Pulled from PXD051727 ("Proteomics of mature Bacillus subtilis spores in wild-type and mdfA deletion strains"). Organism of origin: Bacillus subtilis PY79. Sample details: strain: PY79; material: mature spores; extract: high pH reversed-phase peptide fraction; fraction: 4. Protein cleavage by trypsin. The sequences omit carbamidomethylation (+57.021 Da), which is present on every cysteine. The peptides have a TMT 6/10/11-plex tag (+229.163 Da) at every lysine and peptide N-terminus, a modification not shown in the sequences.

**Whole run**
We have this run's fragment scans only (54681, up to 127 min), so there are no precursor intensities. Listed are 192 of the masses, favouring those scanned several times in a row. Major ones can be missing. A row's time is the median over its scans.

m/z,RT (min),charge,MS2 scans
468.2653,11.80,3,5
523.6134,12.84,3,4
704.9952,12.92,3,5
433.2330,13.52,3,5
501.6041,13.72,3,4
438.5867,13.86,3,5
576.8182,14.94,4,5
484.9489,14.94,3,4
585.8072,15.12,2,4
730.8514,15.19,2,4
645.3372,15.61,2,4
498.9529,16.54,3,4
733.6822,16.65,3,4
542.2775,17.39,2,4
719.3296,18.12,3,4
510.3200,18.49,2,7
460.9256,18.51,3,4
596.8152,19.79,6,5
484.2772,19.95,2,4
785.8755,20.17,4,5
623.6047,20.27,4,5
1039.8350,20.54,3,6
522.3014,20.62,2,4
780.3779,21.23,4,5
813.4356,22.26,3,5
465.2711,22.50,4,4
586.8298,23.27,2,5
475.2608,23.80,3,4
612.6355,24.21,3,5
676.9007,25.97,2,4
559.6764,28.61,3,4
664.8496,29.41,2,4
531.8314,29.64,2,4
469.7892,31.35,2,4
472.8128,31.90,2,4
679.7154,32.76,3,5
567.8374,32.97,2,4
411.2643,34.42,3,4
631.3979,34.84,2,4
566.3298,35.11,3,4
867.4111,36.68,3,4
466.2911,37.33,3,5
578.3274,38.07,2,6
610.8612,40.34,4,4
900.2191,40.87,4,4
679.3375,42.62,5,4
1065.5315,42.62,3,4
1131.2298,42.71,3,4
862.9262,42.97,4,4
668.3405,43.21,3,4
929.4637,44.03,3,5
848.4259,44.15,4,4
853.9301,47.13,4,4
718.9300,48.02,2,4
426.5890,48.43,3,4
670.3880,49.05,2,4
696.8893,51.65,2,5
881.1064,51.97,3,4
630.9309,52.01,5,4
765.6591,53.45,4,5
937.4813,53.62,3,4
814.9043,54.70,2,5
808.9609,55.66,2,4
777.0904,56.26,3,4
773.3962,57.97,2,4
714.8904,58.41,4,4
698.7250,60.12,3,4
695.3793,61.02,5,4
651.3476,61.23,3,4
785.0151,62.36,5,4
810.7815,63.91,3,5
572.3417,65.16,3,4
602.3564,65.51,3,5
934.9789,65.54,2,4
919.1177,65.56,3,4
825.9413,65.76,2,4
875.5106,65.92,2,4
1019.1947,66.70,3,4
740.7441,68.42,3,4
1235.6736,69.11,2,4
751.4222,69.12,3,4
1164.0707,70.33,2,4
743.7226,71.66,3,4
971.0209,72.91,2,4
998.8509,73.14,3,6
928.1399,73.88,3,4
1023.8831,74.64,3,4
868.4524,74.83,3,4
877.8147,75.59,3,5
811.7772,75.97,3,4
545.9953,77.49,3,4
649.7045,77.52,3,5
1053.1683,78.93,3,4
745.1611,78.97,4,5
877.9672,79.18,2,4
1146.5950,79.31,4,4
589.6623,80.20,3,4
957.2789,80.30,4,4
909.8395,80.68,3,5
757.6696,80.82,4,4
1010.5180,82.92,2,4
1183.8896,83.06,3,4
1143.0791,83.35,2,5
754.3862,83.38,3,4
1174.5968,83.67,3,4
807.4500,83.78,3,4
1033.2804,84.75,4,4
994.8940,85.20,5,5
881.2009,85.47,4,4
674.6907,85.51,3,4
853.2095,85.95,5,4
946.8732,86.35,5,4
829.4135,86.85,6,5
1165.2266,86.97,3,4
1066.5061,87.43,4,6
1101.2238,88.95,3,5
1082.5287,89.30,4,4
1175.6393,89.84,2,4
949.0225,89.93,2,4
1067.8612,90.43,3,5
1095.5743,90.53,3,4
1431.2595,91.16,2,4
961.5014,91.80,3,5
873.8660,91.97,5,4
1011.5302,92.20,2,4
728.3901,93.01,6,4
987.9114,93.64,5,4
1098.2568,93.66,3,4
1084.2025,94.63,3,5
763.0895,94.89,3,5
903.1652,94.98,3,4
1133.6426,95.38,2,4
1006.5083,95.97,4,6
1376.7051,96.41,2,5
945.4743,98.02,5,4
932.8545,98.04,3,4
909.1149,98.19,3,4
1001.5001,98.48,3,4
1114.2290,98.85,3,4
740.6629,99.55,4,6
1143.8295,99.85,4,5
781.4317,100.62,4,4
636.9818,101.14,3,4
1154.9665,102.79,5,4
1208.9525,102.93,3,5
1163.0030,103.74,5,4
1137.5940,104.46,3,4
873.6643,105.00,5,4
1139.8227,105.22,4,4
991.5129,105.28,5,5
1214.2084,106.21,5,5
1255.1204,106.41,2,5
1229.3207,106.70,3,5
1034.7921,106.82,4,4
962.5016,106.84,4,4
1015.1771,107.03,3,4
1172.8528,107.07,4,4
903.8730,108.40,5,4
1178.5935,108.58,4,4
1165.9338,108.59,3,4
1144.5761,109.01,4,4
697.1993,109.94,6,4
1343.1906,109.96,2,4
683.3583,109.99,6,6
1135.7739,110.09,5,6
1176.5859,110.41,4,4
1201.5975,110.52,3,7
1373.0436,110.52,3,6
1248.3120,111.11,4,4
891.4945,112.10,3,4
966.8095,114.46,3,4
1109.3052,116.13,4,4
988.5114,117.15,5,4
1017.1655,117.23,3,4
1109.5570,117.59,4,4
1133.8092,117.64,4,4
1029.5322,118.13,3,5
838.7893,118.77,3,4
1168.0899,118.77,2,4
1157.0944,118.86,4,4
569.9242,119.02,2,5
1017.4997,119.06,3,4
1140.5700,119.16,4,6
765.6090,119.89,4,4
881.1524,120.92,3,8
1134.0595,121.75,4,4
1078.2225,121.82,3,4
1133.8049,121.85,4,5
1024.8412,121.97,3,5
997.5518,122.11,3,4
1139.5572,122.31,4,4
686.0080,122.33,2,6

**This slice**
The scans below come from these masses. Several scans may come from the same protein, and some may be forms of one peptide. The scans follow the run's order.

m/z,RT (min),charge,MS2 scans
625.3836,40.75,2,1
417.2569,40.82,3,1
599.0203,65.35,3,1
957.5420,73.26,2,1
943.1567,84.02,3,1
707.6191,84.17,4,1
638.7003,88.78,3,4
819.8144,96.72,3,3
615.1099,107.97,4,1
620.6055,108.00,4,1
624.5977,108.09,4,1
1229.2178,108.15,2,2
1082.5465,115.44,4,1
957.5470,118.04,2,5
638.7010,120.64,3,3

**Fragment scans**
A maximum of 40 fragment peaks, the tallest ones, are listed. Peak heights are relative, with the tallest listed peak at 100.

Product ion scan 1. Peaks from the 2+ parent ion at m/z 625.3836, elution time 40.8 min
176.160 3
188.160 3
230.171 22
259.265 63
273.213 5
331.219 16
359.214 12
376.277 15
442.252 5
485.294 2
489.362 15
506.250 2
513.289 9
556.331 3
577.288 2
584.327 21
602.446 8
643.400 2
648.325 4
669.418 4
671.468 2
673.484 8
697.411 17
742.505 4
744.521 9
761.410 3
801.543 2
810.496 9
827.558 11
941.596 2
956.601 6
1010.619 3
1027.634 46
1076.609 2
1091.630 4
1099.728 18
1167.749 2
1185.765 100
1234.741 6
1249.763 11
Call: EM(ox)AAILK (confidence 99%)
Protein: Large ribosomal subunit protein uL4 (rplD, P42921)
Labelled peaks:
230.17  intact tag
331.22  a1
359.21  b1
376.28  y1
442.25  b2-CH4SO
489.36  y2
506.25  b2
513.29  b3-CH4SO
577.29  b3
584.33  b4-CH4SO
602.45  y3
648.33  b4
673.48  y4
697.41  b5-CH4SO
744.52  y5
761.41  b5
810.50  b6-CH4SO
827.56  y6-CH4SO
1249.76  prec

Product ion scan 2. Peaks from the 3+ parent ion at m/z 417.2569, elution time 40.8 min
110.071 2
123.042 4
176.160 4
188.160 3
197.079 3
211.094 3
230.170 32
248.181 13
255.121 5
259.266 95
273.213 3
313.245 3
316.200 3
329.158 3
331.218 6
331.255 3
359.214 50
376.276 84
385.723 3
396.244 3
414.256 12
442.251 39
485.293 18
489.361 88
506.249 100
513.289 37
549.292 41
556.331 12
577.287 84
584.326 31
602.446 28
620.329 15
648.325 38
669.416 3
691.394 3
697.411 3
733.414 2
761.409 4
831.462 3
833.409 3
The same neutral mass as scan 1, at another charge and at about the same time. The peaks in common include scan 1's b1, b2, b3, b4, b5, y1, y2 and y3.
Call: EM(ox)AAILK (confidence 99%)
Protein: Large ribosomal subunit protein uL4 (rplD, P42921)
Labelled peaks:
230.17  intact tag
331.22  a1
359.21  b1
376.28  y1
442.25  b2-CH4SO
489.36  y2
506.25  b2
513.29  b3-CH4SO
549.29  a3
577.29  b3
584.33  b4-CH4SO
602.45  y3
620.33  a4
648.33  b4
697.41  b5-CH4SO
733.41  a5
761.41  b5

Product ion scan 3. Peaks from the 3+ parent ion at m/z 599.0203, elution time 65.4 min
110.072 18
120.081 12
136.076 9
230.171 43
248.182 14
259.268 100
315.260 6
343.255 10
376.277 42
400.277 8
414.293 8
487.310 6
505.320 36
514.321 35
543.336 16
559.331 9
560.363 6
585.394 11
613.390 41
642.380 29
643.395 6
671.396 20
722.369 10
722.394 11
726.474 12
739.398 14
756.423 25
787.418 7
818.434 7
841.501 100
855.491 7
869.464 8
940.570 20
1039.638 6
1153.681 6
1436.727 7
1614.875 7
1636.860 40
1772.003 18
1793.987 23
Call: GINVLDVVNHEK (confidence 99%)
Protein: Large ribosomal subunit protein uL4 (rplD, P42921)
Labelled peaks:
110.07  Imm-H
230.17  intact tag
376.28  y1
400.28  b2
487.31  y2-H2O
505.32  y2
514.32  b3
585.39  a4
613.39  b4
642.38  y3
726.47  b5
739.40  y4-NH3
756.42  y4
841.50  b6
855.49  y5
940.57  b7
1039.64  b8
1153.68  b9

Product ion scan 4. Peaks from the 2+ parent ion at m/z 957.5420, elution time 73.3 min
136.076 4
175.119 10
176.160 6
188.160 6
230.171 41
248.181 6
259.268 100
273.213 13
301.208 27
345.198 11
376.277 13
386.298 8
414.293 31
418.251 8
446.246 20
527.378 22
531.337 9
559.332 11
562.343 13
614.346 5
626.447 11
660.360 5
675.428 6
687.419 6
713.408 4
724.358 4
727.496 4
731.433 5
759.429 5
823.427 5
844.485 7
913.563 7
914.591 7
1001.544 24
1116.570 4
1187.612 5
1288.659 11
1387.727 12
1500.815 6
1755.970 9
Call: ALIVTADANEAVALSAR (confidence 99%)
Protein: Large ribosomal subunit protein uL4 (rplD, P42921)
Labelled peaks:
175.12  y1
230.17  intact tag
273.21  a1
301.21  b1
386.30  a2
414.29  b2
527.38  b3
626.45  b4
687.42  y7
727.50  b5
913.56  b7
1001.54  y10
1116.57  y11
1187.61  y12
1288.66  y13
1387.73  y14
1500.82  y15

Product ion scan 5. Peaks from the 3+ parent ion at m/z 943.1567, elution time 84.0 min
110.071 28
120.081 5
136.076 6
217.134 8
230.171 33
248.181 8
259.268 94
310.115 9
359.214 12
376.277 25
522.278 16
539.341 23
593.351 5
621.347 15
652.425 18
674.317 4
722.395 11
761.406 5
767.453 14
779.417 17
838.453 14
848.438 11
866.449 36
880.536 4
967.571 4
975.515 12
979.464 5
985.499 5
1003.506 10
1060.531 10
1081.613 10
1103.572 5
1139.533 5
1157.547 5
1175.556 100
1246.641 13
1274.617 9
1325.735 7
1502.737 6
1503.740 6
Call: EYVTGSHGDVLDPFGGSIDIYK (confidence 50%); or EYVTGSHGDVIDPFGGSIDIYK (confidence 50%)
Protein: Protein-arginine-phosphatase (ywlE, P39155)
Labelled peaks for the leading candidate:
110.07  Imm-H
120.08  Imm-F
136.08  Imm-Y
230.17  intact tag
310.12  internal HGD
359.21  b1
376.28  y1
522.28  b2
539.34  y2
593.35  a3
621.35  b3
652.43  y3
722.40  b4
761.41  b5-H2O
767.45  y4
779.42  b5
838.45  a6
848.44  b6-H2O
866.45  b6
880.54  y5
967.57  y6
975.52  a7
985.50  b7-H2O
1003.51  b7
1060.53  b8
1081.61  y8
1157.55  b9-H2O
1175.56  b9
1274.62  b10
1325.74  y10
1502.74  b12
1503.74  b12 13C

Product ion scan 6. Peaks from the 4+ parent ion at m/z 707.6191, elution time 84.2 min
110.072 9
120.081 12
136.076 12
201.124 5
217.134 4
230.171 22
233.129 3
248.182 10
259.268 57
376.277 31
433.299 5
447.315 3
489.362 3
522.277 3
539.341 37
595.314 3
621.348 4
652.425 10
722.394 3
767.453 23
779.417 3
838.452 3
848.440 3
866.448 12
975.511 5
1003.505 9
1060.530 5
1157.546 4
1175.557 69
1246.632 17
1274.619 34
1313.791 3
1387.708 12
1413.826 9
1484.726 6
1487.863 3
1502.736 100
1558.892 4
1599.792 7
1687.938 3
Call: EYVTGSHGDVLDPFGGSIDIYK (confidence 50%); or EYVTGSHGDVIDPFGGSIDIYK (confidence 50%)
Protein: Protein-arginine-phosphatase (ywlE, P39155)
Labelled peaks for the leading candidate:
110.07  Imm-H
120.08  Imm-F
136.08  Imm-Y
201.12  internal VT
230.17  intact tag
376.28  y1
522.28  b2
539.34  y2
621.35  b3
652.43  y3
722.39  b4
767.45  y4
779.42  b5
838.45  a6
848.44  b6-H2O
866.45  b6
975.51  a7
1003.51  b7
1060.53  b8
1157.55  b9-H2O
1175.56  b9
1246.63  a10
1274.62  b10
1387.71  b11
1484.73  b12-H2O
1502.74  b12
1599.79  b13

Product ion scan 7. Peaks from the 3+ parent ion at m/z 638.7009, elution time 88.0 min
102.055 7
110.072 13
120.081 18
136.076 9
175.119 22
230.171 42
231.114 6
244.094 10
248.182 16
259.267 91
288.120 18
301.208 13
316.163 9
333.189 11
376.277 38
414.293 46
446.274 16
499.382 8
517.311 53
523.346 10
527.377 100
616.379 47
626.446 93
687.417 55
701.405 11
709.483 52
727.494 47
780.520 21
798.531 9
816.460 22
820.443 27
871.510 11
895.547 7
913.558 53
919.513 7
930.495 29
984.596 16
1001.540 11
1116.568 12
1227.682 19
Same neutral mass as scan 4, at another charge, but 15 min later. Recurring here: scan 4's b3, b4, b5, b7, y1, y7, y10 and y11.
Call: ALIVTADANEAVALSAR (confidence 99%)
Protein: Large ribosomal subunit protein uL4 (rplD, P42921)
Labelled peaks:
102.06  Imm-E
175.12  y1
230.17  intact tag
244.09  internal NE
288.12  internal TAD
301.21  b1
316.16  y3-NH3
333.19  y3
414.29  b2
446.27  y4
499.38  a3
517.31  y5
527.38  b3
616.38  y6
626.45  b4
687.42  y7
709.48  b5-H2O
727.49  b5
780.52  b6-H2O
798.53  b6
816.46  y8
895.55  b7-H2O
913.56  b7
930.50  y9
984.60  b8
1001.54  y10
1116.57  y11
1227.68  b10

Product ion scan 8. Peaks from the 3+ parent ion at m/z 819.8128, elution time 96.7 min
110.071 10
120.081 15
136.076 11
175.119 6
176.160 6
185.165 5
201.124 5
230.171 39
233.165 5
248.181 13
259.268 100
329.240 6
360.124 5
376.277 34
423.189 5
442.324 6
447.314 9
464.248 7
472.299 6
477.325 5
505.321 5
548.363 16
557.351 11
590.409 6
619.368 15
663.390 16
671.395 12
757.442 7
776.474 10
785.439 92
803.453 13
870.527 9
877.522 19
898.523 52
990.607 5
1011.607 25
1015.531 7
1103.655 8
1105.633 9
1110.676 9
Call: VIDNNIIVLEDLTLDTAK (confidence 99%)
Protein: Large ribosomal subunit protein uL4 (rplD, P42921)
Labelled peaks:
230.17  intact tag
329.24  b1
376.28  y1
442.32  b2
447.31  y2
548.36  y3
557.35  b3
663.39  y4
671.40  b4
757.44  a5
776.47  y5
785.44  b5
870.53  a6
877.52  y6
898.52  b6
990.61  y7
1011.61  b7
1105.63  y8
1110.68  b8

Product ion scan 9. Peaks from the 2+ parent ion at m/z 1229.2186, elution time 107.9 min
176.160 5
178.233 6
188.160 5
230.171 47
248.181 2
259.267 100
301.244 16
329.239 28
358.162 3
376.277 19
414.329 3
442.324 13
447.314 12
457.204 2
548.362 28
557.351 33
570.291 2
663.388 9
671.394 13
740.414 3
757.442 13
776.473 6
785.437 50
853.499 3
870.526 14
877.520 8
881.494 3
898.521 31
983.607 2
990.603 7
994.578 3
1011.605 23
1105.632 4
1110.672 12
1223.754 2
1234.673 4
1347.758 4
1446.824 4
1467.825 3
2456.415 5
The same neutral mass as scan 8, in a different charge state, but 11 min later. The peaks in common include scan 8's y1, y2, y3, y4, y5, y6, y7 and y8.
Call: VIDNNIIVLEDLTLDTAK (confidence 99%)
Protein: Large ribosomal subunit protein uL4 (rplD, P42921)
Labelled peaks:
230.17  intact tag
301.24  a1
329.24  b1
358.16  internal LED
376.28  y1
414.33  a2
442.32  b2
447.31  y2
457.20  internal IDNN
548.36  y3
557.35  b3
663.39  y4
671.39  b4
757.44  a5
776.47  y5
785.44  b5
870.53  a6
877.52  y6
881.49  b6-NH3
898.52  b6
983.61  a7
990.60  y7
994.58  b7-NH3
1011.61  b7
1105.63  y8
1110.67  b8
1223.75  b9
1234.67  y9
1347.76  y10
1446.82  y11
1467.83  b11

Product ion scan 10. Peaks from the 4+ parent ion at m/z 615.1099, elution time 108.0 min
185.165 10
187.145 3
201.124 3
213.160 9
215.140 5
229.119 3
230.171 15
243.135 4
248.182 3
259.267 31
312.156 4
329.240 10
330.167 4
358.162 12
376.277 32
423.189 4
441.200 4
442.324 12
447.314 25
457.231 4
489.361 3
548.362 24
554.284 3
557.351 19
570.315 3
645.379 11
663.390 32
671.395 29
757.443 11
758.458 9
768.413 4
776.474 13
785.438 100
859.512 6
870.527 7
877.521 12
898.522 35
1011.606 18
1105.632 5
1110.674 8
The same neutral mass as scan 8, in a different charge state, but 11 min later. The peaks in common include that scan's b8, y1, y2, y3, y4, y5, y6 and y8.
Call: VIDNNIIVLEDLTLDTAK (confidence 99%)
Protein: Large ribosomal subunit protein uL4 (rplD, P42921)
Labelled peaks:
185.17  internal IV-CO
187.15  internal LT-CO
201.12  internal ID-CO
213.16  internal IV
215.14  internal LT
229.12  internal ID
230.17  intact tag
243.14  internal LE
312.16  internal DLT-H2O
329.24  b1
330.17  internal DLT
358.16  internal LED
376.28  y1
442.32  b2
447.31  y2
457.23  internal VLED
548.36  y3
557.35  b3
645.38  y4-H2O
663.39  y4
671.40  b4
757.44  a5
758.46  y5-H2O
768.41  b5-NH3
776.47  y5
785.44  b5
859.51  y6-H2O
870.53  a6
877.52  y6
898.52  b6
1011.61  b7
1105.63  y8
1110.67  b8

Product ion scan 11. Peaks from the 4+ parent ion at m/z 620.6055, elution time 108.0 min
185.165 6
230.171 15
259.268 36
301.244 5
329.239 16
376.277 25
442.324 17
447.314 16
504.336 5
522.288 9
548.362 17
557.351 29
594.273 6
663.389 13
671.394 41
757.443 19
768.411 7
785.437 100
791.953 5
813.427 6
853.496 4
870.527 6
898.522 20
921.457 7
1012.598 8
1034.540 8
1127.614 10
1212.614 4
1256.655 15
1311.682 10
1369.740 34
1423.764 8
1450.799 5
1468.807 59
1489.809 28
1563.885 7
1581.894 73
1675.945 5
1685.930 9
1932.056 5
Against scan 9, this peptide measures about 21.97 Da heavier. The peaks in common include scan 9's b3, b4, b5, b6, y1, y2, y3 and y4. Moved by the same mass: scan 9's b11 to 1489.81, y8 to 1127.61, y9 to 1256.66, y10 to 1369.74, y11 to 1468.81.
Call: VIDNNIIVLEDLTLDTAK, carrying a sodium ion in place of a proton (+21.982 Da) at an undetermined site (confidence 90%)
Protein: Large ribosomal subunit protein uL4 (rplD, P42921)
Labelled peaks:
230.17  intact tag
301.24  a1
329.24  b1
376.28  y1
442.32  b2
447.31  y2
548.36  y3
557.35  b3
663.39  y4
671.39  b4
757.44  a5
768.41  b5-NH3
785.44  b5
870.53  a6
898.52  b6
1127.61  y8
1256.66  y9
1369.74  y10
1450.80  y11-H2O
1468.81  y11
1489.81  b11
1563.89  y12-H2O
1581.89  y12
1685.93  b13-H2O
1932.06  b15

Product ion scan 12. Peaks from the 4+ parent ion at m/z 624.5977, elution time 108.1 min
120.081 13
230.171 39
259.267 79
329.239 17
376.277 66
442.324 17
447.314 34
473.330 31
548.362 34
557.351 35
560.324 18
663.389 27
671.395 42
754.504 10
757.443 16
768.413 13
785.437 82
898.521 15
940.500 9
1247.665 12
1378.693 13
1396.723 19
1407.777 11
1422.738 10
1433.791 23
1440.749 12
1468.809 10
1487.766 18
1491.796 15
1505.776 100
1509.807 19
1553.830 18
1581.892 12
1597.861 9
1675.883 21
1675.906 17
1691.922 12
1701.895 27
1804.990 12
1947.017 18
Compared with scan 9, the neutral mass is about 37.94 Da heavier. The peaks in common include that scan's b3, b4, b5, b6, y1, y2, y3 and y4. Moved by the same mass: that scan's b11 to 1505.78.
Call: VIDNNIIVLEDLTLDTAK + a calcium ion in place of two protons (+37.947 Da) (site open) (confidence 90%)
Protein: Large ribosomal subunit protein uL4 (rplD, P42921)
Labelled peaks:
230.17  intact tag
329.24  b1
376.28  y1
442.32  b2
447.31  y2
548.36  y3
557.35  b3
663.39  y4
671.40  b4
757.44  a5
768.41  b5-NH3
785.44  b5
898.52  b6
1487.77  b11-H2O
1505.78  b11
1597.86  y12
1701.90  b13-H2O

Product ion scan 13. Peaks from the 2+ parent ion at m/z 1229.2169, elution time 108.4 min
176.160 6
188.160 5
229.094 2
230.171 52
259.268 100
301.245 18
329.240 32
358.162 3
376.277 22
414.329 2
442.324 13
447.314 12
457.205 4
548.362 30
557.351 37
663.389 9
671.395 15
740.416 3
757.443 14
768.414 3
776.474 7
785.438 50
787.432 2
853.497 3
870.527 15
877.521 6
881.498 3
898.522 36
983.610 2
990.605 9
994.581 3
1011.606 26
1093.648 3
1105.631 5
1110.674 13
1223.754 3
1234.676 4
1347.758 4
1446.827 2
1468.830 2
The same neutral mass as scan 8, in a different charge state, but 12 min later. The peaks in common include that scan's y1, y2, y3, y4, y5, y6, y7 and y8.
Call: VIDNNIIVLEDLTLDTAK (confidence 99%)
Protein: Large ribosomal subunit protein uL4 (rplD, P42921)
Labelled peaks:
229.09  internal NN
230.17  intact tag
301.25  a1
329.24  b1
358.16  internal LED
376.28  y1
414.33  a2
442.32  b2
447.31  y2
457.21  internal IDNN
548.36  y3
557.35  b3
663.39  y4
671.40  b4
757.44  a5
768.41  b5-NH3
776.47  y5
785.44  b5
870.53  a6
877.52  y6
881.50  b6-NH3
898.52  b6
983.61  a7
990.61  y7
994.58  b7-NH3
1011.61  b7
1093.65  b8-NH3
1105.63  y8
1110.67  b8
1223.75  b9
1234.68  y9
1347.76  y10
1446.83  y11

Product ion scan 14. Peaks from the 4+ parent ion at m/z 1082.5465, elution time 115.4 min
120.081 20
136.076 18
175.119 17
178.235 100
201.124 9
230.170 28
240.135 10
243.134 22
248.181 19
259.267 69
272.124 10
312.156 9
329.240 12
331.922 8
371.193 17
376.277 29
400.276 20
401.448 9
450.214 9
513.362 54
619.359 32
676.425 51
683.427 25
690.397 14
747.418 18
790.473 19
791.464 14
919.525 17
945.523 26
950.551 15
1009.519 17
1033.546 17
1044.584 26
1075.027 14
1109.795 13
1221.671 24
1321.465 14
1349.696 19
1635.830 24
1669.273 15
Call: VALYNQNGSTAGDIELNASVFGIEPNESVVFDAILM(ox)QR (confidence 60%); or another sequence or form (confidence 40%)
Protein: Large ribosomal subunit protein uL4 (rplD, P42921), if the peptide is right
Labelled peaks:
120.08  Imm-F
136.08  Imm-Y
175.12  y1
230.17  intact tag
329.24  b1
400.28  b2
450.21  y3
513.36  b3
676.43  b4
683.43  y6-CH4SO
747.42  y6
790.47  b5
945.52  y8-CH4SO
1009.52  y8
1044.58  y9-CH4SO

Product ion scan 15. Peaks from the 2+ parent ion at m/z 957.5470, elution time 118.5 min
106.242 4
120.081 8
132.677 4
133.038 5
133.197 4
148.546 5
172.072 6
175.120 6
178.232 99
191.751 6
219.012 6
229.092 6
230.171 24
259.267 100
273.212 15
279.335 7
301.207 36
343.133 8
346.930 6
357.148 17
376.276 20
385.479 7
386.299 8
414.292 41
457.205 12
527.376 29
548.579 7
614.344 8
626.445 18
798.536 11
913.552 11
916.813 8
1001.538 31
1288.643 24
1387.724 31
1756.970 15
Same neutral mass as scan 7, in a different charge state, but 31 min later. The peaks in common include that scan's b1, b2, b3, b4, b6, b7, y1 and y10.
Call: ALIVTADANEAVALSAR (confidence 90%)
Protein: Large ribosomal subunit protein uL4 (rplD, P42921)
Labelled peaks:
175.12  y1
230.17  intact tag
273.21  a1
301.21  b1
386.30  a2
414.29  b2
527.38  b3
626.45  b4
798.54  b6
913.55  b7
1001.54  y10
1288.64  y13
1387.72  y14

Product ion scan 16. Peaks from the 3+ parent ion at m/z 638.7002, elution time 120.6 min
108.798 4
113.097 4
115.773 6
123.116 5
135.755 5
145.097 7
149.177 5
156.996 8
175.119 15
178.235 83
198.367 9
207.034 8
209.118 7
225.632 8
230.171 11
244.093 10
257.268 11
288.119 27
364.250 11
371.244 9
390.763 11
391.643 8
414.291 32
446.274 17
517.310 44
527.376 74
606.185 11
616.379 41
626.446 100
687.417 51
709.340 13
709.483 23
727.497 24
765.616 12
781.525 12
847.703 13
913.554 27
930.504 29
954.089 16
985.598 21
The same neutral mass as scan 15, at another charge, but 2 min later. Recurring here: that scan's b2, b3, b4, b7 and y1.
Call: ALIVTADANEAVALSAR (confidence 99%)
Protein: Large ribosomal subunit protein uL4 (rplD, P42921)
Labelled peaks:
175.12  y1
230.17  intact tag
244.09  internal NE
288.12  internal TAD
414.29  b2
446.27  y4
517.31  y5
527.38  b3
616.38  y6
626.45  b4
687.42  y7
709.48  b5-H2O
727.50  b5
913.55  b7
930.50  y9

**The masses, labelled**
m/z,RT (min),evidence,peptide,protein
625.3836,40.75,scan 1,EM(ox)AAILK,rplD
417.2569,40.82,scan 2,EM(ox)AAILK,rplD
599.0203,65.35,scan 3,GINVLDVVNHEK,rplD
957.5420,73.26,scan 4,ALIVTADANEAVALSAR,rplD
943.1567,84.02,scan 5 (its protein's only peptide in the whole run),EYVTGSHGDVLDPFGGSIDIYK (I or L uncertain),ywlE (rests on one peptide)
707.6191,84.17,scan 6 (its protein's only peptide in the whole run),EYVTGSHGDVLDPFGGSIDIYK (I or L uncertain),ywlE (rests on one peptide)
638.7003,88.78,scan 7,ALIVTADANEAVALSAR,rplD
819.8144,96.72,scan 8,VIDNNIIVLEDLTLDTAK,rplD
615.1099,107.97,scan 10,VIDNNIIVLEDLTLDTAK,rplD
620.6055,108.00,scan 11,"VIDNNIIVLEDLTLDTAK plus a sodium ion in place of a proton (+21.982 Da), site not determined",rplD
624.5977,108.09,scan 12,"VIDNNIIVLEDLTLDTAK, carrying a calcium ion in place of two protons (+37.947 Da) at an undetermined site",rplD
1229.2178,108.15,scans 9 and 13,VIDNNIIVLEDLTLDTAK,rplD
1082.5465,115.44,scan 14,VALYNQNGSTAGDIELNASVFGIEPNESVVFDAILM(ox)QR (uncertain),"rplD, if the peptide is right"
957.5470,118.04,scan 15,ALIVTADANEAVALSAR,rplD
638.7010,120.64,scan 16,ALIVTADANEAVALSAR,rplD

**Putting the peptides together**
- Scans 1, 2, 3, 4, 7, 8, 9, 10, 11, 12, 13, 15 and 16: 4 peptides of Large ribosomal subunit protein uL4 (rplD, P42921). These scans cover residues 118-135, 138-144, 152-168 and 180-191 of its 207 residues. Scan 14 may belong here too.